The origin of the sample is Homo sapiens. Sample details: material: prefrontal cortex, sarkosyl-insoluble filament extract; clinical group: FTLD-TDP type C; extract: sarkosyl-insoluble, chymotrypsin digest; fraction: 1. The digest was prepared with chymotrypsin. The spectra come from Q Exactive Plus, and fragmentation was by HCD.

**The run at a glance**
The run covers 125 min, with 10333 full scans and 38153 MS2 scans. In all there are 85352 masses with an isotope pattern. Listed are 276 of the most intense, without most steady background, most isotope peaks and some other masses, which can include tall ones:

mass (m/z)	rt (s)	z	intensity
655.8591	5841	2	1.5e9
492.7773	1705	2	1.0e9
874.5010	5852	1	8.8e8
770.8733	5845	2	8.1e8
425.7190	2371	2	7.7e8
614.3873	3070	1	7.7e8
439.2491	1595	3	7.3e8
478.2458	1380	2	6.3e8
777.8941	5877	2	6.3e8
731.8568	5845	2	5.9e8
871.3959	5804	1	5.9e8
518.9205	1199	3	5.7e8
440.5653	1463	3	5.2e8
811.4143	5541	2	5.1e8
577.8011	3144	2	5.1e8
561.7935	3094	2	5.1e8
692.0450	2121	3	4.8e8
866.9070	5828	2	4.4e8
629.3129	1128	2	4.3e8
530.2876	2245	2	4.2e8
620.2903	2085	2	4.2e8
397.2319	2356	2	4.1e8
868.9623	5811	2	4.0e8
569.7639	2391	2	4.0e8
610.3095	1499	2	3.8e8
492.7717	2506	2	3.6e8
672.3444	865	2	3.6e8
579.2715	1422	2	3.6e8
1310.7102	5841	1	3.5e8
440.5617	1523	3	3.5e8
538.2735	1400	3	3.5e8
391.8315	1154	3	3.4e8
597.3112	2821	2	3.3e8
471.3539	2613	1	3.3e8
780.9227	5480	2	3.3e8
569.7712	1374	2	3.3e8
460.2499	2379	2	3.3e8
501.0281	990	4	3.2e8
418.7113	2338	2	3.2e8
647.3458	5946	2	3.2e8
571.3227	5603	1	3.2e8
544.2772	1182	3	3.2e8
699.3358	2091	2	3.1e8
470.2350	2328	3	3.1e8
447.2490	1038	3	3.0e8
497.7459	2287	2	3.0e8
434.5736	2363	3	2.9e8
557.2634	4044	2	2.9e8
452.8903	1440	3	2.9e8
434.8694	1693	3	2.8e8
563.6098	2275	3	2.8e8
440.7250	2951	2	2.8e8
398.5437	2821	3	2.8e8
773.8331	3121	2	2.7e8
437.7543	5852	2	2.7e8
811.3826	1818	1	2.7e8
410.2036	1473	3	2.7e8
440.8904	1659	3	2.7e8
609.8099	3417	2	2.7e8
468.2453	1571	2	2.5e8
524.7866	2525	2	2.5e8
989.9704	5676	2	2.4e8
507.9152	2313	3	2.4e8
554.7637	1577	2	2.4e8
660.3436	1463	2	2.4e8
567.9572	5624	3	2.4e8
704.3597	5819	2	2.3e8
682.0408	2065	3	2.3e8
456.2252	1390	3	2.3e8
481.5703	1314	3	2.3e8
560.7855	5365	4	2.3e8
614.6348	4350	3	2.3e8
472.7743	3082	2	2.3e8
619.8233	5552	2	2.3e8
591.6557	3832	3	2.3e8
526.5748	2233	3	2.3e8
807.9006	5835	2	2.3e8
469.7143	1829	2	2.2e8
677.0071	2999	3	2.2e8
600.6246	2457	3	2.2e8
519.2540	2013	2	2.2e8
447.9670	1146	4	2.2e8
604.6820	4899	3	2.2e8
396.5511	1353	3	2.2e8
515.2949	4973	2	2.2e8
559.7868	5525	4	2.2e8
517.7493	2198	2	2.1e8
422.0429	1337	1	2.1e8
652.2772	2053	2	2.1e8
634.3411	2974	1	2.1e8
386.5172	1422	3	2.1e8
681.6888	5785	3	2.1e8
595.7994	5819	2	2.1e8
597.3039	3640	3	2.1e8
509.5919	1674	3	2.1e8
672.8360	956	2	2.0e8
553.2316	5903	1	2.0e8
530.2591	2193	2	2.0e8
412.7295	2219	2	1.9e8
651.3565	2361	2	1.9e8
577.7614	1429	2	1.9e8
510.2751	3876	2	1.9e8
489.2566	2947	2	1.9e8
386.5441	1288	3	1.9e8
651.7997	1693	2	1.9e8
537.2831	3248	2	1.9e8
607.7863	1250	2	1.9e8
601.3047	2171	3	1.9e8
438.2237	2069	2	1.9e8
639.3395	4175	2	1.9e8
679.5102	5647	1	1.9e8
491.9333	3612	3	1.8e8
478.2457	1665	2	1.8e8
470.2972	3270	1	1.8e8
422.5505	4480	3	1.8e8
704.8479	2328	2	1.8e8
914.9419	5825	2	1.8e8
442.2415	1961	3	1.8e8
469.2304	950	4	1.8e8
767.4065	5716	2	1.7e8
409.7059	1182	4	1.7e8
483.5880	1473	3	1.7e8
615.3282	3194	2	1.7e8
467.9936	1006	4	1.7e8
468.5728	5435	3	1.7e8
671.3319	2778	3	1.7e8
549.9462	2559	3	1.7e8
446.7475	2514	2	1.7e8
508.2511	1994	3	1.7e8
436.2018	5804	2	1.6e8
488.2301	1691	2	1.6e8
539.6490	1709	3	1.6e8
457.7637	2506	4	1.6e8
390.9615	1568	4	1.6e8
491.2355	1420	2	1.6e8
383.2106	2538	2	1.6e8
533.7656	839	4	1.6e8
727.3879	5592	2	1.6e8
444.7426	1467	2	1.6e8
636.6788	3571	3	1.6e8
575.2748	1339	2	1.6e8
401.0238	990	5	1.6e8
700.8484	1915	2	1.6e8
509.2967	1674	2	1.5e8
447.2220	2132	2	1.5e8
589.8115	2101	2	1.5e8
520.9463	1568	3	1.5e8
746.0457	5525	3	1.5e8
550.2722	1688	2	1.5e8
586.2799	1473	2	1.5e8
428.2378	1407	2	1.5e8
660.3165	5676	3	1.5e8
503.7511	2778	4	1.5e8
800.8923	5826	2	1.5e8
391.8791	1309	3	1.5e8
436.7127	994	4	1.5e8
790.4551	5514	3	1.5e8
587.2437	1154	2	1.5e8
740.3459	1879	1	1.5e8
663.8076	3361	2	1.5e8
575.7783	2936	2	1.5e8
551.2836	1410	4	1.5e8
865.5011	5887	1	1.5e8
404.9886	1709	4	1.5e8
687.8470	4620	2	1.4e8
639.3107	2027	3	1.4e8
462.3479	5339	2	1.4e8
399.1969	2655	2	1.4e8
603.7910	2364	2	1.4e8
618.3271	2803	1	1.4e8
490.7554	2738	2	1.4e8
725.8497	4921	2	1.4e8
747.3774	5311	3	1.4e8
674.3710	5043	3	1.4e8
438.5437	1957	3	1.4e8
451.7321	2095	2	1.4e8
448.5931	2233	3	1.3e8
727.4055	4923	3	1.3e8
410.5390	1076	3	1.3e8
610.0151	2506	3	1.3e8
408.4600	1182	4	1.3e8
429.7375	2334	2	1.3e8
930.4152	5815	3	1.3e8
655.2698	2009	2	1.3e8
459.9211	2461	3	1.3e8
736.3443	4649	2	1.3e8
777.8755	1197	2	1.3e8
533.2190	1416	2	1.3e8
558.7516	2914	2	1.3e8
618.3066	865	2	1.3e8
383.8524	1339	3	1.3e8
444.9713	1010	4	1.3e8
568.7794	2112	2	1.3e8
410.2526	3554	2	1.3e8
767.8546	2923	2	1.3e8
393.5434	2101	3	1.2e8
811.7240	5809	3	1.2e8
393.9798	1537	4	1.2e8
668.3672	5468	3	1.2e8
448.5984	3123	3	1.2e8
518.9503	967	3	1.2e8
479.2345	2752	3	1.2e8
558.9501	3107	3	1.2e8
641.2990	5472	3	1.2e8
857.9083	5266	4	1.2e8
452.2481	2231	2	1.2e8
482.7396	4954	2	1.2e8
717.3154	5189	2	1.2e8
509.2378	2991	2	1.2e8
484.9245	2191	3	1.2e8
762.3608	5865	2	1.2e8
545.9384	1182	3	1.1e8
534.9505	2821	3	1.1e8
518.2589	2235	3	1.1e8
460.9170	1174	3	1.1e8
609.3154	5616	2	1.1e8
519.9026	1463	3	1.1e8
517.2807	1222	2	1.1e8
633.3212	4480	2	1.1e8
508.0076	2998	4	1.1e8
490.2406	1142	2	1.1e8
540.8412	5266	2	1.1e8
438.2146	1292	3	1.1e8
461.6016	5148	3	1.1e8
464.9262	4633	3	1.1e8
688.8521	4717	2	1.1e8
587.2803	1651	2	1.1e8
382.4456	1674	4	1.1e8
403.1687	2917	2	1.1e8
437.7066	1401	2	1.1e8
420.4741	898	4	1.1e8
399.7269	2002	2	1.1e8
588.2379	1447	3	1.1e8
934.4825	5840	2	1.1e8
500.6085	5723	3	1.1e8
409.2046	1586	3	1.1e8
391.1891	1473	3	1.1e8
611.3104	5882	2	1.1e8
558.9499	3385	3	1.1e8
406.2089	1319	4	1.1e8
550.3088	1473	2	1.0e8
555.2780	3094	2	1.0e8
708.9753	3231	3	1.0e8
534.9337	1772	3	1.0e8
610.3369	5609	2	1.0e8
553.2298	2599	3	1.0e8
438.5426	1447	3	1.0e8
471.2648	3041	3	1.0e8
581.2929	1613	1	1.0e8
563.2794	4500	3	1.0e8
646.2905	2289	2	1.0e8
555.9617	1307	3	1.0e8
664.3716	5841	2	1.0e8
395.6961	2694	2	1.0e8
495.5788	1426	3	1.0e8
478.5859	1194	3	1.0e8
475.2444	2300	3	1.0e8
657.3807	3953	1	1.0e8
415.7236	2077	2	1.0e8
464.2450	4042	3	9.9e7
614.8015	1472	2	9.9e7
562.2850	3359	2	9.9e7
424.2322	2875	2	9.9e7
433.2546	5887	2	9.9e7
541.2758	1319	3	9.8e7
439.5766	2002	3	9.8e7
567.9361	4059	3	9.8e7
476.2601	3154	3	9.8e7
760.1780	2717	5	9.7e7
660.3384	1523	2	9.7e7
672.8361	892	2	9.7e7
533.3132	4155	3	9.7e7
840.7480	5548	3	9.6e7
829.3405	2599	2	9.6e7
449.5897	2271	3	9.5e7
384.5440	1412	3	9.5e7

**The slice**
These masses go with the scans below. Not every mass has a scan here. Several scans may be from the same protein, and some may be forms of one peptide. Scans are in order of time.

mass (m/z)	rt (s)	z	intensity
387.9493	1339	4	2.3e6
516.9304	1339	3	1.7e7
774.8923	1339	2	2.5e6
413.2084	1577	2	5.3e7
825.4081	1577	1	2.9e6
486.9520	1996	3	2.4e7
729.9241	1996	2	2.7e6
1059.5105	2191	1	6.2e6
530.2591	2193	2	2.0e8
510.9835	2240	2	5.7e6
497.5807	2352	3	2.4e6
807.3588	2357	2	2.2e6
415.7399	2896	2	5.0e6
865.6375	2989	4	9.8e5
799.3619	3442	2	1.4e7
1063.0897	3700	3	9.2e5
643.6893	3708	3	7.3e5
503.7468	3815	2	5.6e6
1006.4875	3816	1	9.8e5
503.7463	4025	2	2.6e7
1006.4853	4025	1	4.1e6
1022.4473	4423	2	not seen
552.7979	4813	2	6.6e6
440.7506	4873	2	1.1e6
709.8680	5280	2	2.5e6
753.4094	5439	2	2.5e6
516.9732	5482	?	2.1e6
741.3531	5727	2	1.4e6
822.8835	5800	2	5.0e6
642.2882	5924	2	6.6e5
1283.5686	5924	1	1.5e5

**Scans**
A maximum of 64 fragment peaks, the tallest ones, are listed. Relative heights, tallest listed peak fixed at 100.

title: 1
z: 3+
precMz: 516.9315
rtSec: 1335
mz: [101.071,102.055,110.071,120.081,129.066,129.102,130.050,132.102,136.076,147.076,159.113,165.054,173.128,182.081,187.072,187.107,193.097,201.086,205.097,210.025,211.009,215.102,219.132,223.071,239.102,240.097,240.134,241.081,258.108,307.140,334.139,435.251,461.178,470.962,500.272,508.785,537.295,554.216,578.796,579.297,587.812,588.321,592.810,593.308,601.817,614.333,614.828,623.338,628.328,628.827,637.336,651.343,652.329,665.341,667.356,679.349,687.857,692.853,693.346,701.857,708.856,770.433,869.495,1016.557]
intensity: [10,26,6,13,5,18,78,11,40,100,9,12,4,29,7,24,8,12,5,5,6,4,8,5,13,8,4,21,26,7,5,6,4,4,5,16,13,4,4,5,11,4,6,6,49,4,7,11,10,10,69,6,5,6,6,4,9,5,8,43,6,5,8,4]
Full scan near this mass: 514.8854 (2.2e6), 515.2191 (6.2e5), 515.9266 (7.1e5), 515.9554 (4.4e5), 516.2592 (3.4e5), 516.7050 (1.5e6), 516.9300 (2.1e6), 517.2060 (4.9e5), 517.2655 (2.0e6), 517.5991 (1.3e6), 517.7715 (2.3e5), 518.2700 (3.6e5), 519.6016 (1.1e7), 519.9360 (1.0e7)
Candidate: KRKQNDVFGEAEQ - almost certain, 99%
Marked peaks: 101.071 (Imm-Q), 102.055 (Imm-E), 120.081 (Imm-F), 129.066 (y_1-H2O), 130.050 (y_1-NH3), 147.076 (y_1), 187.072 (internal-GE), 187.107 (internal-DV-CO), 201.086 (internal-EA), 205.097 (internal-FG), 215.102 (internal-DV), 258.108 (y_2-H2O), 334.139 (internal-FGE), 435.251 (b_7 2+), 500.272 (b_8-NH3 2+), 508.785 (b_8 2+), 537.295 (b_9 2+), 592.810 (b_10-H2O 2+), 593.308 (b_10-NH3 2+), 601.817 (b_10 2+), 628.328 (b_11-H2O 2+), 628.827 (b_11-NH3 2+), 637.336 (b_11 2+), 692.853 (b_12-H2O 2+), 693.346 (b_12-NH3 2+), 701.857 (b_12 2+), 770.433 (b_6), 869.495 (b_7), 1016.557 (b_8)

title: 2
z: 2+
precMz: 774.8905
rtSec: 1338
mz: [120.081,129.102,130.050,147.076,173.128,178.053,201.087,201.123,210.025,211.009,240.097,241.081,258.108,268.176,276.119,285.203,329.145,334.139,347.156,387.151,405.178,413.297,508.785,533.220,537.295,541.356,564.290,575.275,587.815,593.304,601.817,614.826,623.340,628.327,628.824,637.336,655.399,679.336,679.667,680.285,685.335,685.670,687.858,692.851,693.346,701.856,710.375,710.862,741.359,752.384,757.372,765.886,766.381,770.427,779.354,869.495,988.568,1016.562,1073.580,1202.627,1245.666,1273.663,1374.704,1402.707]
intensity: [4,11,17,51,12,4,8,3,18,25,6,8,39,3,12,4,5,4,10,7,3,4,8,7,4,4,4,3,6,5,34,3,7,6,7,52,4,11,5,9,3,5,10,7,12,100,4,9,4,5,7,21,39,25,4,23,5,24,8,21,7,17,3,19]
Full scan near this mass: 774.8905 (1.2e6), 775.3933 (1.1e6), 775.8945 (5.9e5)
The same neutral mass as scan 1, in a different charge state and at about the same time. Shared peaks include that scan's b_7, b_8, b_8 2+, b_9 2+, b_10 2+, b_11 2+, b_12 2+ and y_1.
Candidate: KRKQNDVFGEAEQ - almost certain, 99%
Marked peaks: 120.081 (Imm-F), 130.050 (y_1-NH3), 147.076 (y_1), 201.087 (internal-EA), 258.108 (y_2-H2O), 268.176 (b_2-NH3), 276.119 (y_2), 285.203 (b_2), 329.145 (y_3-H2O), 334.139 (internal-FGE), 347.156 (y_3), 387.151 (internal-GEAE), 405.178 (internal-FGEA), 413.297 (b_3), 508.785 (b_8 2+), 533.220 (y_5), 537.295 (b_9 2+), 541.356 (b_4), 593.304 (b_10-NH3 2+), 601.817 (b_10 2+), 628.327 (b_11-H2O 2+), 628.824 (b_11-NH3 2+), 637.336 (b_11 2+), 655.399 (b_5), 680.285 (y_6), 692.851 (b_12-H2O 2+), 693.346 (b_12-NH3 2+), 701.856 (b_12 2+), 765.886 (prec-H2O 2+), 766.381 (prec-NH3 2+), 770.427 (b_6), 779.354 (y_7), 869.495 (b_7), 988.568 (a_8), 1016.562 (b_8), 1073.580 (b_9), 1202.627 (b_10), 1245.666 (a_11), 1273.663 (b_11), 1374.704 (a_12), 1402.707 (b_12)

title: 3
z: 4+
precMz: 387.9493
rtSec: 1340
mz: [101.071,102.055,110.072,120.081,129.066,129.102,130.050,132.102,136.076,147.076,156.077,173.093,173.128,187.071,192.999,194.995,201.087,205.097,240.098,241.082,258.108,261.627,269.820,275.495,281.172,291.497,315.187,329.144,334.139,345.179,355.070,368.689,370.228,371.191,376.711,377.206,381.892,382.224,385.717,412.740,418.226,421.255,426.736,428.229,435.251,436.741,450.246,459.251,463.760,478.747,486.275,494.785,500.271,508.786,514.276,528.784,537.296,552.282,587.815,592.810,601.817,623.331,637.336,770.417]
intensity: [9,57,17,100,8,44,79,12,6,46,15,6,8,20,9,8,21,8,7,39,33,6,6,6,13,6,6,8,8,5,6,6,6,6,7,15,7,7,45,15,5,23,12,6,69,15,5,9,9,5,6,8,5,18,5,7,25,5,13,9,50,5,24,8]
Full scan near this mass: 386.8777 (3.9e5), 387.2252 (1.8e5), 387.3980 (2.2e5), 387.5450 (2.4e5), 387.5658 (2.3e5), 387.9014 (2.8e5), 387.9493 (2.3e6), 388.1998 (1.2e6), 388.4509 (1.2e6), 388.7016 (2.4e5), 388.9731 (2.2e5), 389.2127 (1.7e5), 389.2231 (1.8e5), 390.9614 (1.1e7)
Same neutral mass as scan 2, in a different charge state and at about the same time. Shared peaks include scan 2's b_8 2+, b_9 2+, b_10 2+, b_11 2+ and y_1.
Candidate: KRKQNDVFGEAEQ - almost certain, 99%
Marked peaks: 101.071 (Imm-Q), 102.055 (Imm-E), 120.081 (Imm-F), 129.066 (y_1-H2O), 130.050 (y_1-NH3), 147.076 (y_1), 173.093 (internal-EA-CO), 187.071 (internal-GE), 201.087 (internal-EA), 205.097 (internal-FG), 258.108 (y_2-H2O), 329.144 (y_3-H2O), 334.139 (internal-FGE), 376.711 (b_6-H2O 2+), 377.206 (b_6-NH3 2+), 385.717 (b_6 2+), 426.736 (b_7-NH3 2+), 435.251 (b_7 2+), 500.271 (b_8-NH3 2+), 508.786 (b_8 2+), 528.784 (b_9-NH3 2+), 537.296 (b_9 2+), 592.810 (b_10-H2O 2+), 601.817 (b_10 2+), 637.336 (b_11 2+)

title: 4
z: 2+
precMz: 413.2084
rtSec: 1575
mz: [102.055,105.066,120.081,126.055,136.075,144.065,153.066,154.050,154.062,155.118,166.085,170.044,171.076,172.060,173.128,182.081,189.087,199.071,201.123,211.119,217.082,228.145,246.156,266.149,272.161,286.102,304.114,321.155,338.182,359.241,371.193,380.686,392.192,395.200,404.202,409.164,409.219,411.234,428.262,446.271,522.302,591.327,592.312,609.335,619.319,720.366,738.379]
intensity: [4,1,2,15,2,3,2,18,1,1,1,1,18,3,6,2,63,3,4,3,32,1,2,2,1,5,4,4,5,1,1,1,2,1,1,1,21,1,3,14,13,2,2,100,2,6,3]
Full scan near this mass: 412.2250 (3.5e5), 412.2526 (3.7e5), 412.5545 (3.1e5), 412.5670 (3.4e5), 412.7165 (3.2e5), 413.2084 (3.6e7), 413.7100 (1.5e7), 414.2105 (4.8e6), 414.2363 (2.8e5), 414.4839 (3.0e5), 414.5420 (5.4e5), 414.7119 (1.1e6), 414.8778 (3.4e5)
Candidate: SESLARY - almost certain, 99%
Marked peaks: 102.055 (Imm-E), 136.075 (Imm-Y), 173.128 (internal-SL-CO), 182.081 (y_1), 189.087 (a_2), 199.071 (b_2-H2O), 201.123 (internal-SL), 217.082 (b_2), 228.145 (internal-AR), 272.161 (internal-SLA), 286.102 (b_3-H2O), 304.114 (b_3), 321.155 (y_2-NH3), 338.182 (y_2), 392.192 (y_3-NH3), 404.202 (prec-H2O 2+), 409.219 (y_3), 428.262 (internal-SLAR), 522.302 (y_4), 591.327 (y_5-H2O), 592.312 (y_5-NH3), 609.335 (y_5), 720.366 (y_6-H2O), 738.379 (y_6)

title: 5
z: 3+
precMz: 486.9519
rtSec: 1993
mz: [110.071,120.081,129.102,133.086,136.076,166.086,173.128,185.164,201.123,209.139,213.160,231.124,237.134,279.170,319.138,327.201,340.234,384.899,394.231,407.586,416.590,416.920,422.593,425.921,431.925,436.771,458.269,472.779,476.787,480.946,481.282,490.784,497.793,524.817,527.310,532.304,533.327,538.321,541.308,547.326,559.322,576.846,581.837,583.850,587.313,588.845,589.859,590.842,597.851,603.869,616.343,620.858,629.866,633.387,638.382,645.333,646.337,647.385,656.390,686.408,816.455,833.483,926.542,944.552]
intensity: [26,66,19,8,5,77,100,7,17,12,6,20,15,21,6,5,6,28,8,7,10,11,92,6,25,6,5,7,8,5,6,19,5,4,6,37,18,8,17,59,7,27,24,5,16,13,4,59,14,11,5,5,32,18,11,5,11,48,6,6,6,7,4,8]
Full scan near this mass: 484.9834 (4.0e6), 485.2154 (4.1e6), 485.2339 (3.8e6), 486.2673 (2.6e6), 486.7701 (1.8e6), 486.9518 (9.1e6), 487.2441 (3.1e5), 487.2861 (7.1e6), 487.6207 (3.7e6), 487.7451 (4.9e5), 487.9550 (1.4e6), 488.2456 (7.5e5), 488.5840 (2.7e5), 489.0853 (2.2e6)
Candidate: SLTRETKKHVLF - almost certain, 99%
Marked peaks: 110.071 (Imm-H), 120.081 (Imm-F), 166.086 (y_1), 173.128 (a_2), 185.164 (internal-VL-CO), 201.123 (b_2), 209.139 (internal-HV-CO), 213.160 (internal-VL), 237.134 (internal-HV), 279.170 (y_2), 436.771 (y_7 2+), 458.269 (b_4), 472.779 (b_8 2+), 480.946 (prec-H2O 3+), 481.282 (prec-H2O 3+ isotope), 532.304 (b_9-H2O 2+), 541.308 (b_9 2+), 559.322 (a_5), 581.837 (b_10-H2O 2+), 587.313 (b_5), 590.842 (b_10 2+), 620.858 (y_10-H2O 2+), 629.866 (y_10 2+), 638.382 (b_11-H2O 2+), 647.385 (b_11 2+), 686.408 (y_11 2+), 816.455 (b_7), 926.542 (b_8-H2O), 944.552 (b_8)

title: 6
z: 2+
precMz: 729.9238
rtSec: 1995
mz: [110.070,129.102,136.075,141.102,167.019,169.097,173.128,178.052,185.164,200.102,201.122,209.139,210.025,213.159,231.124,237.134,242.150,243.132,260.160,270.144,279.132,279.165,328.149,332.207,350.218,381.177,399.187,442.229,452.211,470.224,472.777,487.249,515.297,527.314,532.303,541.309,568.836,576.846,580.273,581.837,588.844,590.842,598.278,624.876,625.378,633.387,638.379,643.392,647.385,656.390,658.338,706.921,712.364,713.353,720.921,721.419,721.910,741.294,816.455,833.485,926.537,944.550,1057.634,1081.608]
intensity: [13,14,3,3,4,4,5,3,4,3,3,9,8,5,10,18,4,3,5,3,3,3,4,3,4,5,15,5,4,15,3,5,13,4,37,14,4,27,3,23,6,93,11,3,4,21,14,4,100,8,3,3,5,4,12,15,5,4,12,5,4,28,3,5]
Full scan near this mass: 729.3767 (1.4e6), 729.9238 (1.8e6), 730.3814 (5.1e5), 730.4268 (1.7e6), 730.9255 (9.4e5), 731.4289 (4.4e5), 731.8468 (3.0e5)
The same neutral mass as scan 5, in a different charge state and at about the same time. Shared peaks include scan 5's b_2, b_7, b_8, b_8 2+, b_9 2+, b_10 2+ and b_11 2+.
Candidate: SLTRETKKHVLF - almost certain, 99%
Marked peaks: 110.070 (Imm-H), 173.128 (a_2), 185.164 (internal-VL-CO), 201.122 (b_2), 209.139 (internal-HV-CO), 213.159 (internal-VL), 237.134 (internal-HV), 350.218 (internal-HVL), 472.777 (b_8 2+), 515.297 (y_4), 532.303 (b_9-H2O 2+), 541.309 (b_9 2+), 581.837 (b_10-H2O 2+), 590.842 (b_10 2+), 638.379 (b_11-H2O 2+), 643.392 (y_5), 647.385 (b_11 2+), 720.921 (prec-H2O 2+), 721.419 (prec-H2O 2+ isotope), 816.455 (b_7), 926.537 (b_8-H2O), 944.550 (b_8), 1081.608 (b_9)

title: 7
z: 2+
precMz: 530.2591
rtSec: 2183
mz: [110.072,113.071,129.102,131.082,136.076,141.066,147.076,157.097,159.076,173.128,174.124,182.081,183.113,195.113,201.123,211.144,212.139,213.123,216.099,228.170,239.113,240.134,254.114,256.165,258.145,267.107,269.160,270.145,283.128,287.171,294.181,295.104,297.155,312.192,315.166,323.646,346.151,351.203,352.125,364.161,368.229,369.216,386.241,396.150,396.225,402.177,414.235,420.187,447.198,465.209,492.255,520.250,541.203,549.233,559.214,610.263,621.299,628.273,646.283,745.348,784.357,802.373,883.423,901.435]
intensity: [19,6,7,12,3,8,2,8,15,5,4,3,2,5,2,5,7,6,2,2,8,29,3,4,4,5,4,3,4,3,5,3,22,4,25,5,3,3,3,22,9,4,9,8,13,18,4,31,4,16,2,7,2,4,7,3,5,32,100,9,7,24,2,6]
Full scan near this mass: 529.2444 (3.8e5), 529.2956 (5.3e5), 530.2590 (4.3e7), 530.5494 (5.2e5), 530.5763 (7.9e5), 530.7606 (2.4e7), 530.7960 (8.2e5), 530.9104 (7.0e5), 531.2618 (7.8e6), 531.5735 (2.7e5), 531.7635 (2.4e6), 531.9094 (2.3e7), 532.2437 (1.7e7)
Candidate: GTVGVPEHTY - almost certain, 99%
Marked peaks: 110.072 (Imm-H), 129.102 (internal-VG-CO), 131.082 (a_2), 136.076 (Imm-Y), 141.066 (b_2-H2O), 157.097 (internal-VG), 159.076 (b_2), 173.128 (internal-TV-CO), 182.081 (y_1), 183.113 (internal-TV-H2O), 201.123 (internal-TV), 239.113 (internal-HT), 240.134 (b_3-H2O), 256.165 (internal-VGV), 258.145 (b_3), 267.107 (internal-EH), 283.128 (y_2), 287.171 (a_4), 297.155 (b_4-H2O), 315.166 (b_4), 323.646 (y_5 2+), 346.151 (internal-PEH-H2O), 364.161 (internal-PEH), 386.241 (a_5), 396.225 (b_5-H2O), 402.177 (y_3-H2O), 414.235 (b_5), 420.187 (y_3), 465.209 (internal-PEHT), 549.233 (y_4), 628.273 (y_5-H2O), 646.283 (y_5), 745.348 (y_6), 784.357 (y_7-H2O), 802.373 (y_7), 883.423 (y_8-H2O), 901.435 (y_8)

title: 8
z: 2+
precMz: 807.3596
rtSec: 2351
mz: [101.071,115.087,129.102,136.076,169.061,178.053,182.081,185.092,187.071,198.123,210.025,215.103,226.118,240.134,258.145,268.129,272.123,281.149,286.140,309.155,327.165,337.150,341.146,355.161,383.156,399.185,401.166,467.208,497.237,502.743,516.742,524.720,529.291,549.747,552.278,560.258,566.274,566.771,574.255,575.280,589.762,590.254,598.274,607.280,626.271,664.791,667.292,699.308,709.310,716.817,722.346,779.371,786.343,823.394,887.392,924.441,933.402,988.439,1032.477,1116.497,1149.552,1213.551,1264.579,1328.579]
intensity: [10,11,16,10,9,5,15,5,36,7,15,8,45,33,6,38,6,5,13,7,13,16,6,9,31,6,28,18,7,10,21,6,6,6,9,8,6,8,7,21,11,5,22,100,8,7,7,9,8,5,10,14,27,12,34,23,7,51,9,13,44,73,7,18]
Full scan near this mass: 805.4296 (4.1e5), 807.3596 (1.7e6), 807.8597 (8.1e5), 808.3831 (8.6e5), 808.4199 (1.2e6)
Candidate: EGVDPQTTSM(ox)RDVY - almost certain, 99%
Marked peaks: 101.071 (Imm-Q), 136.076 (Imm-Y), 169.061 (b_2-H2O), 182.081 (y_1), 187.071 (b_2), 198.123 (internal-PQ-CO), 215.103 (internal-VD), 226.118 (internal-PQ), 258.145 (a_3), 268.129 (b_3-H2O), 272.123 (internal-GVD), 281.149 (y_2), 286.140 (b_3), 309.155 (internal-PQT-H2O), 327.165 (internal-PQT), 341.146 (internal-DPQ), 383.156 (b_4-H2O), 401.166 (b_4), 549.747 (y_9-H2O 2+), 552.278 (y_4), 575.280 (y_10-CH4SO 2+), 598.274 (y_10-H2O 2+), 607.280 (y_10 2+), 626.271 (b_6), 664.791 (y_11 2+), 667.292 (b_12 2+), 699.308 (y_5), 709.310 (b_7-H2O), 716.817 (b_13 2+), 722.346 (y_6-CH4SO), 786.343 (y_6), 823.394 (y_7-CH4SO), 887.392 (y_7), 924.441 (y_8-CH4SO), 988.439 (y_8), 1116.497 (y_9), 1149.552 (y_10-CH4SO), 1213.551 (y_10), 1264.579 (y_11-CH4SO), 1328.579 (y_11)

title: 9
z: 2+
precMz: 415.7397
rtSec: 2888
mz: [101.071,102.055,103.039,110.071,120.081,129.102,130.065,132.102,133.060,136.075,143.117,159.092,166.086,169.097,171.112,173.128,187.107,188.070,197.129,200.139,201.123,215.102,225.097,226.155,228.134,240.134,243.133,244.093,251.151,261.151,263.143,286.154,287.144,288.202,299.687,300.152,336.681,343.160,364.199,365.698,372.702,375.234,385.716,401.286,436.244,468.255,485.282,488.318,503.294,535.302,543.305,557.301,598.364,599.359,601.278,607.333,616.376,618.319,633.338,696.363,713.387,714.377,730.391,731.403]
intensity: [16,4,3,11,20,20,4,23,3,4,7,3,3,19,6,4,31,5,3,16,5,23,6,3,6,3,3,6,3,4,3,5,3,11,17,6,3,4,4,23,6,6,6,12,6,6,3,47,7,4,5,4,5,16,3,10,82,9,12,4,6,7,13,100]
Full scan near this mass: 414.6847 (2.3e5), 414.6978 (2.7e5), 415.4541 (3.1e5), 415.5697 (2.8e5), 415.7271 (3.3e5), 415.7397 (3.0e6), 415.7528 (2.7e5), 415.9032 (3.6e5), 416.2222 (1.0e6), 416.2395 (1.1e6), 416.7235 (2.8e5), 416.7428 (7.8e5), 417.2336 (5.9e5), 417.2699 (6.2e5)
Candidate: VDQSLRL - almost certain, 99%
Marked peaks: 101.071 (Imm-Q), 132.102 (y_1), 173.128 (internal-SL-CO), 187.107 (a_2), 201.123 (internal-SL), 215.102 (b_2), 244.093 (internal-DQ), 288.202 (y_2), 299.687 (y_5-H2O 2+), 343.160 (b_3), 401.286 (y_3), 485.282 (internal-QSLR), 488.318 (y_4), 598.364 (y_5-H2O), 616.376 (y_5), 713.387 (y_6-H2O), 714.377 (y_6-NH3), 731.403 (y_6)

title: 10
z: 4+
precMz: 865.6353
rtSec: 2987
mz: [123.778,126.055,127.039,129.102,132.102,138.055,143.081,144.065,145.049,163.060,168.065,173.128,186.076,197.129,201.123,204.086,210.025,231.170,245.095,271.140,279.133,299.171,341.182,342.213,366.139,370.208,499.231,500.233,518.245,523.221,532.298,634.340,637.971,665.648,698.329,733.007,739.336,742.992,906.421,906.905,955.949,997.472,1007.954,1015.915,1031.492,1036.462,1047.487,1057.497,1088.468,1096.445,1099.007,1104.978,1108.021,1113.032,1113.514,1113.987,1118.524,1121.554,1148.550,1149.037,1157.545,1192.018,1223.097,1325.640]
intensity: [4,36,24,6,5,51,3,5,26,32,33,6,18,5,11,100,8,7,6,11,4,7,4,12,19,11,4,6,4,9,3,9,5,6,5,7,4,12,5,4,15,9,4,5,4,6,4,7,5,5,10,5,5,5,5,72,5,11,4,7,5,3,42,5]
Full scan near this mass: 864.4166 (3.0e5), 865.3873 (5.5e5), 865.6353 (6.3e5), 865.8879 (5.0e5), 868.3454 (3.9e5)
Candidate: TC(cam)ALHHSGHSPPISSQN(HexNAc2Hex5)VTVL as its M+1 isotope - highly likely, 90%
Marked peaks: 132.102 (y_1), 138.055 (oxonium HexNAc fragment), 144.065 (oxonium HexNAc fragment), 168.065 (oxonium HexNAc-2H2O), 173.128 (internal-IS-CO), 186.076 (oxonium HexNAc-H2O), 201.123 (internal-IS), 204.086 (oxonium HexNAc), 231.170 (y_2), 366.139 (oxonium HexHexNAc), 698.329 (b_13 2+), 906.421 (b_17 2+), 955.949 (b_18 2+), 997.472 (b_19-H2O 2+), 1047.487 (b_20-NH3 2+), 1088.468 (b_10), 1121.554 (Y0 2+), 1223.097 (Y1 2+)

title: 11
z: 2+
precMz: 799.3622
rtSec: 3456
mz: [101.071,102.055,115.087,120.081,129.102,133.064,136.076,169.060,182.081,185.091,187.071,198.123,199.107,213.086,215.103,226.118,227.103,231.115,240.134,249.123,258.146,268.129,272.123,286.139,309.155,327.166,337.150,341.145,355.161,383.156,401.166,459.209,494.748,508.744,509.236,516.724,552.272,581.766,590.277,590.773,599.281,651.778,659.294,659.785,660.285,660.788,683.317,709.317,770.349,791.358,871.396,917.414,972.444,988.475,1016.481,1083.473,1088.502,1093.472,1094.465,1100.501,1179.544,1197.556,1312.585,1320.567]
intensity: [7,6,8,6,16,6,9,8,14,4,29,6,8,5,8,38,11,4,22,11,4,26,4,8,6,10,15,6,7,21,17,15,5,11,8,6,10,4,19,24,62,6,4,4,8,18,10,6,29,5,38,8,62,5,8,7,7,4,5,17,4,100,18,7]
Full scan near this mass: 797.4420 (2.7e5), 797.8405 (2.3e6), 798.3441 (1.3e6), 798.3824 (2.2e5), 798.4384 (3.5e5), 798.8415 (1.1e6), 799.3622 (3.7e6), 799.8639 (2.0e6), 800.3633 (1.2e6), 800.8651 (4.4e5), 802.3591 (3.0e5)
Compared with scan 8, the neutral mass is about 15.99 Da lighter. The peaks in common include scan 8's b_2, b_3, b_4, y_1 and y_4. Moved by the same mass, divided by the ion's charge: scan 8's b_12 2+ to 659.294, y_5 to 683.317, y_6 to 770.349, y_7 to 871.396, y_8 to 972.444.
Candidate: EGVDPQTTSMRDVY - almost certain, 99%
Marked peaks: 101.071 (Imm-Q), 102.055 (a_1), 136.076 (Imm-Y), 169.060 (b_2-H2O), 182.081 (y_1), 185.091 (internal-DP-CO), 187.071 (b_2), 198.123 (internal-PQ-CO), 213.086 (internal-DP), 215.103 (internal-VD), 226.118 (internal-PQ), 258.146 (a_3), 268.129 (b_3-H2O), 272.123 (internal-GVD), 286.139 (b_3), 309.155 (internal-PQT-H2O), 327.166 (internal-PQT), 341.145 (internal-DPQ), 383.156 (b_4-H2O), 401.166 (b_4), 552.272 (y_4), 590.277 (y_10-H2O 2+), 590.773 (y_10-NH3 2+), 599.281 (y_10 2+), 659.294 (b_12 2+), 683.317 (y_5), 709.317 (b_7-H2O), 770.349 (y_6), 871.396 (y_7), 972.444 (y_8), 1083.473 (y_9-NH3), 1100.501 (y_9), 1179.544 (y_10-H2O), 1197.556 (y_10), 1312.585 (y_11)

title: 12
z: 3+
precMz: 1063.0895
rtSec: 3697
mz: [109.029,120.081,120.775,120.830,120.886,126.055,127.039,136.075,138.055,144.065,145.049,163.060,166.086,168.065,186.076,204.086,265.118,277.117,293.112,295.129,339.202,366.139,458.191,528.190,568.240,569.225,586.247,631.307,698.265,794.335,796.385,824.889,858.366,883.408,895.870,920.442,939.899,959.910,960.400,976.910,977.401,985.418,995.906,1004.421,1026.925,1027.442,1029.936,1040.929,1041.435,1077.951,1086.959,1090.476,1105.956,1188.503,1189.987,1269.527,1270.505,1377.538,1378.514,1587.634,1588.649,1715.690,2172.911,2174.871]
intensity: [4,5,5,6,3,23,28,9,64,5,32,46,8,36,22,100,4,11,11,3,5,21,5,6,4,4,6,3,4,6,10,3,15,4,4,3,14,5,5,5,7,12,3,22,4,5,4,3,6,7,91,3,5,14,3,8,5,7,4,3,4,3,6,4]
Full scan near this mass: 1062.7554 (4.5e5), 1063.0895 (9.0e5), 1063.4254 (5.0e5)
Candidate: DC(cam)RHEN(HexNAc2Hex5)TSSSPIQYEF as its M+1 isotope - highly likely, 90%
Marked peaks: 120.081 (Imm-F), 136.075 (Imm-Y), 138.055 (oxonium HexNAc fragment), 144.065 (oxonium HexNAc fragment), 166.086 (y_1), 168.065 (oxonium HexNAc-2H2O), 186.076 (oxonium HexNAc-H2O), 204.086 (oxonium HexNAc), 265.118 (internal-YE-CO), 277.117 (y_2-H2O), 293.112 (internal-YE), 295.129 (y_2), 339.202 (internal-PIQ), 366.139 (oxonium HexHexNAc), 458.191 (y_3), 528.190 (oxonium Hex2HexNAc), 568.240 (y_4-H2O), 569.225 (b_4), 586.247 (y_4), 631.307 (internal-PIQYE), 698.265 (b_5), 796.385 (y_6), 883.408 (y_7), 985.418 (Y0 2+), 1086.959 (Y1 2+), 1188.503 (Y2 2+), 1269.527 (Y3 2+), 2172.911 (Y1)

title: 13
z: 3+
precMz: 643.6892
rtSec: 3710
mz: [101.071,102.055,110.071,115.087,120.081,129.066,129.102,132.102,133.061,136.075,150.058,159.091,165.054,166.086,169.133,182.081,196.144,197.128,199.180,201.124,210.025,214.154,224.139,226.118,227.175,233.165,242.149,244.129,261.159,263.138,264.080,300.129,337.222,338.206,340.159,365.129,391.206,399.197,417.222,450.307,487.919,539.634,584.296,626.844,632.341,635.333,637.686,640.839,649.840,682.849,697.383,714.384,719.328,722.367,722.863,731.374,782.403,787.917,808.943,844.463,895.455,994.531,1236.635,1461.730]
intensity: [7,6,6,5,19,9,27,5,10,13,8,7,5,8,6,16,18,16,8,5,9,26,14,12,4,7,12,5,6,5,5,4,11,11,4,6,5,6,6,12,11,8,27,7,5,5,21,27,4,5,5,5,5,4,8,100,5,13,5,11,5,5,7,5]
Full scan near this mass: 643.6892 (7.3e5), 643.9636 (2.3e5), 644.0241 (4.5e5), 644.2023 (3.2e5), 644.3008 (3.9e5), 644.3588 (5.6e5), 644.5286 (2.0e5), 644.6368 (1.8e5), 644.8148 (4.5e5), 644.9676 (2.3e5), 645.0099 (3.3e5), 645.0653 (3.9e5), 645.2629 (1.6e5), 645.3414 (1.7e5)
Candidate: QIIIPQNQVNRKSDIY - almost certain, 99%
Marked peaks: 101.071 (a_1), 136.075 (Imm-Y), 182.081 (y_1), 199.180 (internal-II-CO), 214.154 (a_2), 224.139 (b_2-H2O), 226.118 (internal-PQ), 227.175 (internal-II), 242.149 (b_2), 337.222 (b_3-H2O), 338.206 (b_3-NH3), 340.159 (internal-PQN), 450.307 (b_4-H2O), 637.686 (prec-H2O 3+), 682.849 (y_11 2+), 722.367 (y_12-H2O 2+), 722.863 (y_12-NH3 2+), 731.374 (y_12 2+), 787.917 (y_13 2+), 808.943 (b_14-H2O 2+), 844.463 (y_14 2+), 895.455 (y_7), 994.531 (y_8), 1236.635 (y_10), 1461.730 (y_12)

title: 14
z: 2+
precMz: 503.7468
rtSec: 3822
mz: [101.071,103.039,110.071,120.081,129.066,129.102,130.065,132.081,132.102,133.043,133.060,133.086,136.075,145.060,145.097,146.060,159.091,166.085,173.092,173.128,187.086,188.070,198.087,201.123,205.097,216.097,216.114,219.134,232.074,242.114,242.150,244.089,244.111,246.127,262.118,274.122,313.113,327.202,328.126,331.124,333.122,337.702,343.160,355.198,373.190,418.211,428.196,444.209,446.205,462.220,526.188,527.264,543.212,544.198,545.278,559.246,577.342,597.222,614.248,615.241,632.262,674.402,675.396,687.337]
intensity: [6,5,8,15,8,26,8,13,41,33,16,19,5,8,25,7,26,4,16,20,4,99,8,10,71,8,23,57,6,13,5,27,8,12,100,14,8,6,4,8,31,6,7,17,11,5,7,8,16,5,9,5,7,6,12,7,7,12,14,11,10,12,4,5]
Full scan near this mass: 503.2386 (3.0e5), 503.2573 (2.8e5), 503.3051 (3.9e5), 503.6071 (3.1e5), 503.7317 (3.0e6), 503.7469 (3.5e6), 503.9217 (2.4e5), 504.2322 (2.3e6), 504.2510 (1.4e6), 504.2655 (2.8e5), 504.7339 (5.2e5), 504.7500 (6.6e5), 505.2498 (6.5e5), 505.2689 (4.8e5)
Candidate: TAC(cam)LVDQSL - almost certain, 99%
Marked peaks: 101.071 (Imm-Q), 132.102 (y_1), 133.043 (Imm-C(cam)), 145.097 (a_2), 173.092 (b_2), 201.123 (y_2-H2O), 219.134 (y_2), 313.113 (internal-DQS-H2O), 331.124 (internal-DQS), 333.122 (b_3), 343.160 (internal-VDQ), 373.190 (internal-C(cam)LV), 418.211 (a_4), 428.196 (b_4-H2O), 444.209 (y_4-H2O), 446.205 (b_4), 462.220 (y_4), 527.264 (b_5-H2O), 545.278 (b_5)

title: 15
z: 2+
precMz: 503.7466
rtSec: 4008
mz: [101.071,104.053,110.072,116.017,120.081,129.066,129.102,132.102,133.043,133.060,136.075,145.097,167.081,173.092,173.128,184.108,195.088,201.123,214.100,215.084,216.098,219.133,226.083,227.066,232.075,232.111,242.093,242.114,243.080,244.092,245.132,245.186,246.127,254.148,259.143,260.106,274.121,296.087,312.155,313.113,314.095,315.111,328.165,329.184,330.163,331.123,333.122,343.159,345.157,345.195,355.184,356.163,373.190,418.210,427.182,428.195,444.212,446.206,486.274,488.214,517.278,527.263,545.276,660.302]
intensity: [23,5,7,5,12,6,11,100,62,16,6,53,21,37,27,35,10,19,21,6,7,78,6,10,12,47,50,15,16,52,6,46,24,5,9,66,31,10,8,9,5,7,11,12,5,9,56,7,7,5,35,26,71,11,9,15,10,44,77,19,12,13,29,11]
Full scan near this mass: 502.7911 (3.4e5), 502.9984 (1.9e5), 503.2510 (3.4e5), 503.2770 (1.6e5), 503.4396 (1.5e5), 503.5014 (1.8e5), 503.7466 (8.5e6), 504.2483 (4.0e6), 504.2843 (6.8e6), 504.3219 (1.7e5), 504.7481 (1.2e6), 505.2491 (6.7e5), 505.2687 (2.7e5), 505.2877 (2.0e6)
The same precursor as scan 14, but 3 min later. Recurring here: that scan's b_2, b_3, b_4, b_5, y_1 and y_2.
Candidate: TAC(cam)LVDQSL - almost certain, 99%
Marked peaks: 101.071 (Imm-Q), 132.102 (y_1), 133.043 (Imm-C(cam)), 145.097 (a_2), 173.092 (b_2), 201.123 (y_2-H2O), 219.133 (y_2), 313.113 (internal-DQS-H2O), 315.111 (b_3-H2O), 329.184 (y_3-H2O), 330.163 (y_3-NH3), 331.123 (internal-DQS), 333.122 (b_3), 343.159 (internal-VDQ), 345.157 (internal-AC(cam)L), 373.190 (internal-C(cam)LV), 418.210 (a_4), 428.195 (b_4-H2O), 444.212 (y_4-H2O), 446.206 (b_4), 488.214 (internal-C(cam)LVD), 517.278 (a_5), 527.263 (b_5-H2O), 545.276 (b_5), 660.302 (b_6)

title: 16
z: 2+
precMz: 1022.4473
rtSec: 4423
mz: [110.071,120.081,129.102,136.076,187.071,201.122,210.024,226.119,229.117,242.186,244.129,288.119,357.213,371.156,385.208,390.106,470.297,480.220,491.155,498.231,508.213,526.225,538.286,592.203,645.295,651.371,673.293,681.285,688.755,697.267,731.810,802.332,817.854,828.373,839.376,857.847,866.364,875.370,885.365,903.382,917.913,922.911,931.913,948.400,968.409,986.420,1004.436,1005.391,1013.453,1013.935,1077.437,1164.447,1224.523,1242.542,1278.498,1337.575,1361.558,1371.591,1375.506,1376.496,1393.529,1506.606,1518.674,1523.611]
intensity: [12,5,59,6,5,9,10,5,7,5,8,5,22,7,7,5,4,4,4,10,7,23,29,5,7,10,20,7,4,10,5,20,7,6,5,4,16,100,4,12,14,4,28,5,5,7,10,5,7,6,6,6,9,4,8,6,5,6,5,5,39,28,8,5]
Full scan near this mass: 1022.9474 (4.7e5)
Candidate: DATTHFETTC(cam)NDIKDIY - almost certain, 99%
Marked peaks: 110.071 (Imm-H), 120.081 (Imm-F), 136.076 (Imm-Y), 187.071 (b_2), 201.122 (internal-DI-CO), 229.117 (internal-DI), 242.186 (internal-IK), 244.129 (internal-KD), 288.119 (b_3), 357.213 (internal-DIK), 371.156 (b_4-H2O), 390.106 (internal-C(cam)ND), 470.297 (internal-IKDI), 491.155 (internal-TC(cam)ND), 498.231 (a_5), 508.213 (b_5-H2O), 526.225 (b_5), 538.286 (y_4), 645.295 (a_6), 651.371 (y_5), 673.293 (b_6), 688.755 (b_12-NH3 2+), 697.267 (b_12 2+), 802.332 (b_7), 817.854 (b_14 2+), 828.373 (y_13 2+), 866.364 (b_15-H2O 2+), 875.370 (b_15 2+), 885.365 (b_8-H2O), 903.382 (b_8), 922.911 (b_16-H2O 2+), 931.913 (b_16 2+), 986.420 (b_9-H2O), 1004.436 (b_9), 1013.453 (prec-H2O 2+), 1013.935 (prec-NH3 2+), 1164.447 (b_10), 1278.498 (b_11), 1371.591 (y_11), 1375.506 (b_12-H2O), 1376.496 (b_12-NH3), 1393.529 (b_12), 1506.606 (b_13), 1518.674 (y_12)

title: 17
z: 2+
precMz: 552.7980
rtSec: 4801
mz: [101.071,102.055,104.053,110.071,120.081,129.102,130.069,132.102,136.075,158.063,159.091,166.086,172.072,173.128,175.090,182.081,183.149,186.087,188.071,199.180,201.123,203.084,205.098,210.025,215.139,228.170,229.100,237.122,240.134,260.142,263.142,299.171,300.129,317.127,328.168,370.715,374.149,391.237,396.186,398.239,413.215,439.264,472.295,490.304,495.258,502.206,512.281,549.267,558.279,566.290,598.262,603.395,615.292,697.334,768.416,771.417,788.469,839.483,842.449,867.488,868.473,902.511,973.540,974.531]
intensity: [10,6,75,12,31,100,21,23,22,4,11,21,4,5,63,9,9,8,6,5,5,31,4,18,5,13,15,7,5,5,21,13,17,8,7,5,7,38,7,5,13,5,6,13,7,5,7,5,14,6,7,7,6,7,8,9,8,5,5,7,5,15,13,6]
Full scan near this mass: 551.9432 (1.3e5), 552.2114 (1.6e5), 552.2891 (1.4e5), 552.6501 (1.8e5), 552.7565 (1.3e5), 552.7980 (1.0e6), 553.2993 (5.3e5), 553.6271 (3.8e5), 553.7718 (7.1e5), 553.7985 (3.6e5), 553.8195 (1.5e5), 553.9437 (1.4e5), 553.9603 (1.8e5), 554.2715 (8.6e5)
Candidate: MANGQLVKML - almost certain, 99%
Marked peaks: 101.071 (Imm-Q), 104.053 (Imm-M), 132.102 (y_1), 172.072 (internal-NG), 175.090 (a_2), 186.087 (internal-AN), 203.084 (b_2), 228.170 (internal-VK), 260.142 (internal-KM), 263.142 (y_2), 299.171 (internal-GQL), 300.129 (internal-NGQ), 317.127 (b_3), 374.149 (b_4), 391.237 (y_3), 398.239 (internal-GQLV), 413.215 (b_8-NH3 2+), 472.295 (y_4-H2O), 490.304 (y_4), 502.206 (b_5), 598.262 (b_6-NH3), 603.395 (y_5), 615.292 (b_6), 697.334 (b_7-NH3), 788.469 (y_7), 842.449 (b_8), 902.511 (y_8), 973.540 (y_9)

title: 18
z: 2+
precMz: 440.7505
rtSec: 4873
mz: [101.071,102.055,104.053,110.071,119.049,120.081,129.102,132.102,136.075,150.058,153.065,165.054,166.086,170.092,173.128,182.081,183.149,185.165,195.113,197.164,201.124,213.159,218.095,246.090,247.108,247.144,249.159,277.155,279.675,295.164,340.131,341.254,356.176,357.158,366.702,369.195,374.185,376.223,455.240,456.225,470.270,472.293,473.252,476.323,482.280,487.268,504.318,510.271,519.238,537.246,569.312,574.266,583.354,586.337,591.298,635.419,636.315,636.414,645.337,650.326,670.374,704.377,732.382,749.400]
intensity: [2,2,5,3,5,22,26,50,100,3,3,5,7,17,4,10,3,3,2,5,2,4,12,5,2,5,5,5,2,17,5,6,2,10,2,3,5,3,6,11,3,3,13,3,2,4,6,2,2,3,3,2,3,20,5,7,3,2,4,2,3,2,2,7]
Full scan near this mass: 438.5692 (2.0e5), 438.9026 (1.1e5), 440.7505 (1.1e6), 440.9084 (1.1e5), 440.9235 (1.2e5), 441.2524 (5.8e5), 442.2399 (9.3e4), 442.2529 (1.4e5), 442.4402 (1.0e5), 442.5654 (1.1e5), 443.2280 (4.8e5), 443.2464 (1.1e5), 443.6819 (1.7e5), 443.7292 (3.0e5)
Candidate: NMKVLYL - almost certain, 99%
Marked peaks: 104.053 (Imm-M), 132.102 (y_1), 136.075 (Imm-Y), 185.165 (internal-VL-CO), 213.159 (internal-VL), 218.095 (a_2), 246.090 (b_2), 277.155 (y_2-H2O), 295.164 (y_2), 341.254 (internal-KVL), 356.176 (b_3-H2O), 357.158 (b_3-NH3), 374.185 (b_3), 376.223 (internal-VLY), 455.240 (b_4-H2O), 456.225 (b_4-NH3), 472.293 (internal-MKVL), 473.252 (b_4), 504.318 (internal-KVLY), 569.312 (b_5-NH3), 586.337 (b_5), 749.400 (b_6)

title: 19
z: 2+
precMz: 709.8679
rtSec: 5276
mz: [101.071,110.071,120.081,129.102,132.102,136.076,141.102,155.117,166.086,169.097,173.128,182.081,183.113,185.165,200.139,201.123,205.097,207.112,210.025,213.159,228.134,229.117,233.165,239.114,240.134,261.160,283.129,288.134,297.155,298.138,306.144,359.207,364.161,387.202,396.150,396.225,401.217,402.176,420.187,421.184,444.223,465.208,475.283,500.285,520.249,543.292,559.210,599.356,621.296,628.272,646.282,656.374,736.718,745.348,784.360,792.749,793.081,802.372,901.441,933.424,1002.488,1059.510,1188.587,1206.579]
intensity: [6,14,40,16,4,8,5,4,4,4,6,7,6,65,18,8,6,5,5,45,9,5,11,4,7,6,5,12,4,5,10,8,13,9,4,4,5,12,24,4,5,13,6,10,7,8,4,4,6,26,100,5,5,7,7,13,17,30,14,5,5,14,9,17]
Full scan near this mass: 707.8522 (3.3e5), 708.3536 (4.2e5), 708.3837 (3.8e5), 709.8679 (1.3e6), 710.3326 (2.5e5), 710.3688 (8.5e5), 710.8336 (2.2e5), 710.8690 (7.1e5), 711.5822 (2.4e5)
Compared with scan 7, this peptide measures about 359.22 Da heavier. Recurring here: scan 7's y_1, y_2, y_3, y_5, y_6, y_7 and y_8.
Candidate: VLFGTVGVPEHTY - almost certain, 99%
Marked peaks: 110.071 (Imm-H), 120.081 (Imm-F), 136.076 (Imm-Y), 173.128 (internal-TV-CO), 182.081 (y_1), 183.113 (internal-TV-H2O), 185.165 (a_2), 201.123 (internal-TV), 205.097 (internal-FG), 213.159 (b_2), 233.165 (internal-LF-CO), 239.114 (internal-HT), 261.160 (internal-LF), 283.129 (y_2), 288.134 (internal-FGT-H2O), 306.144 (internal-FGT), 364.161 (internal-PEH), 402.176 (y_3-H2O), 420.187 (y_3), 465.208 (internal-PEHT), 500.285 (b_5-H2O), 599.356 (b_6-H2O), 628.272 (y_5-H2O), 646.282 (y_5), 656.374 (b_7-H2O), 745.348 (y_6), 784.360 (y_7-H2O), 802.372 (y_7), 901.441 (y_8), 1002.488 (y_9), 1059.510 (y_10), 1206.579 (y_11)

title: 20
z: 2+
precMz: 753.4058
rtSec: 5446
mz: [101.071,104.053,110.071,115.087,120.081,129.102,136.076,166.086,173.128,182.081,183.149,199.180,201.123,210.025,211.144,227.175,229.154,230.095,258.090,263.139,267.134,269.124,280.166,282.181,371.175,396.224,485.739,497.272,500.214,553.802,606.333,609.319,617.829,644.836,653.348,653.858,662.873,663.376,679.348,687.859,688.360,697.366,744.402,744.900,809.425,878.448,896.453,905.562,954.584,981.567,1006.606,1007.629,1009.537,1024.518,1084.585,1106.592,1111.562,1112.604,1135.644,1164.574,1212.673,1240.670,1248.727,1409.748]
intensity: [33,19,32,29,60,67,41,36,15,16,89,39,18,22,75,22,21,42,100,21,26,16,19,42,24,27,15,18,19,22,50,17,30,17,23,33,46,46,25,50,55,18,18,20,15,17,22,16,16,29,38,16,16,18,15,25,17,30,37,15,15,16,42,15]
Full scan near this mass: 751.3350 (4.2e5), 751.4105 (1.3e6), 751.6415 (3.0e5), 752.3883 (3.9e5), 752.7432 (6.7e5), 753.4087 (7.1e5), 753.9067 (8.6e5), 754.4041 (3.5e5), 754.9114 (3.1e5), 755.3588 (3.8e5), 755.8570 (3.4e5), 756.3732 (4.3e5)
Candidate: PC(cam)LETVNRIKLY - highly likely, 90%
Marked peaks: 136.076 (Imm-Y), 182.081 (y_1), 230.095 (a_2), 258.090 (b_2), 371.175 (b_3), 485.739 (b_8 2+), 500.214 (b_4), 606.333 (b_10 2+), 653.858 (b_11-H2O 2+), 662.873 (b_11 2+), 663.376 (b_11 2+ isotope), 744.402 (prec-H2O 2+), 744.900 (prec-NH3 2+), 905.562 (y_7), 1006.606 (y_8), 1135.644 (y_9), 1248.727 (y_10)

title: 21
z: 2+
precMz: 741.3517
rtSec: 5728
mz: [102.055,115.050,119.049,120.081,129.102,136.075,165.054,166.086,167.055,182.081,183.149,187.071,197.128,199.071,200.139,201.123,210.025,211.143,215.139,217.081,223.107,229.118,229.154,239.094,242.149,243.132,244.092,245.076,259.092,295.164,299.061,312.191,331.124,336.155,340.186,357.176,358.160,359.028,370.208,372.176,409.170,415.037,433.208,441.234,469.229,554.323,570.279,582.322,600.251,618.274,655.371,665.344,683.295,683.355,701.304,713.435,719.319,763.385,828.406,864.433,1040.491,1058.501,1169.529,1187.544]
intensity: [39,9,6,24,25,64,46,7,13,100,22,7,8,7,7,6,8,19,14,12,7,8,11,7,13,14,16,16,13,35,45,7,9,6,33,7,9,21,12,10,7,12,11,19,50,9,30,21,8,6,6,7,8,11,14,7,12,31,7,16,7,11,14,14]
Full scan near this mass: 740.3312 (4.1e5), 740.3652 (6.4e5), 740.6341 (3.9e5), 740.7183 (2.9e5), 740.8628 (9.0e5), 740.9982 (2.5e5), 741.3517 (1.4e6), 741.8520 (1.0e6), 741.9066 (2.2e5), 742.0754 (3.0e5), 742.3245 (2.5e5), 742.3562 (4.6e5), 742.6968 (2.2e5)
Candidate: GGESSSITPLEELY - almost certain, 99%
Marked peaks: 102.055 (Imm-E), 115.050 (b_2), 136.075 (Imm-Y), 182.081 (y_1), 244.092 (b_3), 295.164 (y_2), 312.191 (internal-ITP), 331.124 (b_4), 340.186 (internal-PLE), 372.176 (internal-LEE), 441.234 (internal-TPLE), 469.229 (internal-PLEE), 618.274 (b_7), 701.304 (b_8-H2O), 719.319 (b_8), 763.385 (y_6), 864.433 (y_7), 1040.491 (b_11-H2O), 1058.501 (b_11), 1169.529 (b_12-H2O), 1187.544 (b_12)

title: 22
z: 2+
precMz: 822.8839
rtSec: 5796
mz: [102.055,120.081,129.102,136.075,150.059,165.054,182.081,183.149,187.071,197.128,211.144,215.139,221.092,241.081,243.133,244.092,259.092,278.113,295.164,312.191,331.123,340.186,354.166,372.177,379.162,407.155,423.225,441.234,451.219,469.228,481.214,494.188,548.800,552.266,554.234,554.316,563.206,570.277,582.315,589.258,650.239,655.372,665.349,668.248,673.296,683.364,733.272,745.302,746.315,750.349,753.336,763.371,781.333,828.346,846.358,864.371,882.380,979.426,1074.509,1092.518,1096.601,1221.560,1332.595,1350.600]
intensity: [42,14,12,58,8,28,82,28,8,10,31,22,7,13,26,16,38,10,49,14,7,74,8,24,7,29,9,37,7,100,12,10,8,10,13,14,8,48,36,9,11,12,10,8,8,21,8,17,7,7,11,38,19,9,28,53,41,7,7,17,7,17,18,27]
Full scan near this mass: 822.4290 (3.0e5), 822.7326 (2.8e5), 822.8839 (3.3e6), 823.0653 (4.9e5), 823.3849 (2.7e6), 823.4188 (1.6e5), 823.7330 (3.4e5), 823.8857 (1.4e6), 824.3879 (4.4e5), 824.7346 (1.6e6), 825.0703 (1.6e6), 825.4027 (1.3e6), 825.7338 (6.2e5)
Compared with scan 21, this peptide measures about 163.06 Da heavier. Recurring here: that scan's y_1 and y_2. Shifted by that mass: that scan's b_2 to 278.113 (b_3 here), b_3 to 407.155 (b_4 here), b_4 to 494.188 (b_5 here), b_7 to 781.333 (b_8 here), b_8 to 882.380 (b_9 here).
Candidate: YGGESSSITPLEELY - almost certain, 99%
Marked peaks: 102.055 (Imm-E), 136.075 (Imm-Y), 182.081 (y_1), 221.092 (b_2), 244.092 (internal-GGE), 278.113 (b_3), 295.164 (y_2), 312.191 (internal-ITP), 331.123 (internal-GGES), 340.186 (internal-PLE), 354.166 (internal-LEE-H2O), 372.177 (internal-LEE), 379.162 (a_4), 407.155 (b_4), 441.234 (internal-TPLE), 469.228 (internal-PLEE), 494.188 (b_5), 563.206 (b_6-H2O), 582.315 (internal-PLEEL), 650.239 (b_7-H2O), 668.248 (b_7), 753.336 (a_8), 781.333 (b_8), 864.371 (b_9-H2O), 882.380 (b_9), 979.426 (b_10), 1074.509 (b_11-H2O), 1092.518 (b_11), 1221.560 (b_12), 1332.595 (b_13-H2O), 1350.600 (b_13)

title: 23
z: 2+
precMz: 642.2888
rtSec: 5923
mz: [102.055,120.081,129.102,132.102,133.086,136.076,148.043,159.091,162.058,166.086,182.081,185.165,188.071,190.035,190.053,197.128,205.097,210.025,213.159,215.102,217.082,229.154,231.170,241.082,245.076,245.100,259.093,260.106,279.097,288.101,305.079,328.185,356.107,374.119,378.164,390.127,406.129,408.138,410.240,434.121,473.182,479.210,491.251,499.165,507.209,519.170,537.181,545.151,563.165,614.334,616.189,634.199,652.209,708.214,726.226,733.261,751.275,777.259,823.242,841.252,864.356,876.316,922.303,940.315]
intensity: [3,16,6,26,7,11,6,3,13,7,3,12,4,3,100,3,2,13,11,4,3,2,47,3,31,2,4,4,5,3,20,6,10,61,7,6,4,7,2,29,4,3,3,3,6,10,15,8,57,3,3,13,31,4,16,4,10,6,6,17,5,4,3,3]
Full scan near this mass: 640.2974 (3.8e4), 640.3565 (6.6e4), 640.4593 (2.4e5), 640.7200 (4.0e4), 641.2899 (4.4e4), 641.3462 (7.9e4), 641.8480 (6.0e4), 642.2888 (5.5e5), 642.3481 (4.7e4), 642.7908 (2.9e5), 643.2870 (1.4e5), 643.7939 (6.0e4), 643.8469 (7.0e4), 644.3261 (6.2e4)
Candidate: (ac)-M(ox)DEEYDVIVL - almost certain, 99%
Marked peaks: 102.055 (Imm-E), 132.102 (y_1), 136.076 (Imm-Y), 162.058 (a_1), 190.053 (b_1), 213.159 (y_2-H2O), 215.102 (internal-DV), 217.082 (internal-DE-CO), 231.170 (y_2), 241.082 (b_2-CH4SO), 245.076 (internal-DE), 259.093 (internal-EE), 279.097 (internal-YD), 305.079 (b_2), 328.185 (internal-DVI), 356.107 (internal-DEE-H2O), 374.119 (internal-DEE), 378.164 (internal-YDV), 390.127 (internal-EYD-H2O), 406.129 (a_3), 408.138 (internal-EYD), 434.121 (b_3), 491.251 (internal-YDVI), 499.165 (b_4-CH4SO), 507.209 (internal-EYDV), 537.181 (internal-DEEY), 545.151 (b_4-H2O), 563.165 (b_4), 708.214 (b_5-H2O), 726.226 (b_5), 777.259 (b_6-CH4SO), 823.242 (b_6-H2O), 841.252 (b_6), 922.303 (b_7-H2O), 940.315 (b_7)

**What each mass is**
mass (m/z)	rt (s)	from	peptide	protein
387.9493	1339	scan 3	KRKQNDVFGEAEQ	GDI1
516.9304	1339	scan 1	KRKQNDVFGEAEQ	GDI1
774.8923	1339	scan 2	KRKQNDVFGEAEQ	GDI1
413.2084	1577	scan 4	SESLARY	GDI1 (or a close relative)
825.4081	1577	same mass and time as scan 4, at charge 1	SESLARY	GDI1 (or a close relative)
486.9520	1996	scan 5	SLTRETKKHVLF	THY1
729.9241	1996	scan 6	SLTRETKKHVLF	THY1
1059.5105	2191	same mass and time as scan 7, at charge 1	GTVGVPEHTY	THY1
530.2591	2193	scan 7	GTVGVPEHTY	THY1
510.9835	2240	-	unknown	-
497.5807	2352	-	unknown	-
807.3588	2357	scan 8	EGVDPQTTSM(ox)RDVY	GDI1
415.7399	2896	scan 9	VDQSLRL	THY1
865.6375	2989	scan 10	TC(cam)ALHHSGHSPPISSQN(HexNAc2Hex5)VTVL as its M+1 isotope	THY1
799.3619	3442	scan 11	EGVDPQTTSMRDVY	GDI1
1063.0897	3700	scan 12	DC(cam)RHEN(HexNAc2Hex5)TSSSPIQYEF as its M+1 isotope	THY1
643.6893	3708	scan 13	QIIIPQNQVNRKSDIY	GDI1 (or a close relative)
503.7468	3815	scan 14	TAC(cam)LVDQSL	THY1
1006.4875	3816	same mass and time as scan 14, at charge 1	TAC(cam)LVDQSL	THY1
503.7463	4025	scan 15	TAC(cam)LVDQSL	THY1
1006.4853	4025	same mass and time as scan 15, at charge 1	TAC(cam)LVDQSL	THY1
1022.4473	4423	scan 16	DATTHFETTC(cam)NDIKDIY	GDI1
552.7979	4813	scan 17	MANGQLVKML	GDI1 (or a close relative)
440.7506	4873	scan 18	NMKVLYL	THY1
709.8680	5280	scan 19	VLFGTVGVPEHTY	THY1
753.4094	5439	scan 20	PC(cam)LETVNRIKLY	GDI1
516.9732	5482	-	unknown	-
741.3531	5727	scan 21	GGESSSITPLEELY	GDI1
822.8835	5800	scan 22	YGGESSSITPLEELY	GDI1
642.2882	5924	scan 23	(ac)-M(ox)DEEYDVIVL	GDI1
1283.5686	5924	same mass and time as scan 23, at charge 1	(ac)-M(ox)DEEYDVIVL	GDI1

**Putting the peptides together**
- Scans 1, 2, 3, 4, 8, 11, 13, 16, 17, 20, 21, 22 and 23: 10 peptides of Rab GDP dissociation inhibitor alpha (GDI1, P31150). These scans cover residues 1-10, 39-53, 82-91, 159-172, 201-219, 318-333, 405-421 and 435-447 of its 447 residues. 3 of the peptides could also come from a close relative.
- Scans 5, 6, 7, 9, 10, 12, 14, 15, 18 and 19: 8 peptides of Thy-1 membrane glycoprotein (THY1, P04216). These scans cover residues 26-74, 85-91 and 103-123 of its 161 residues.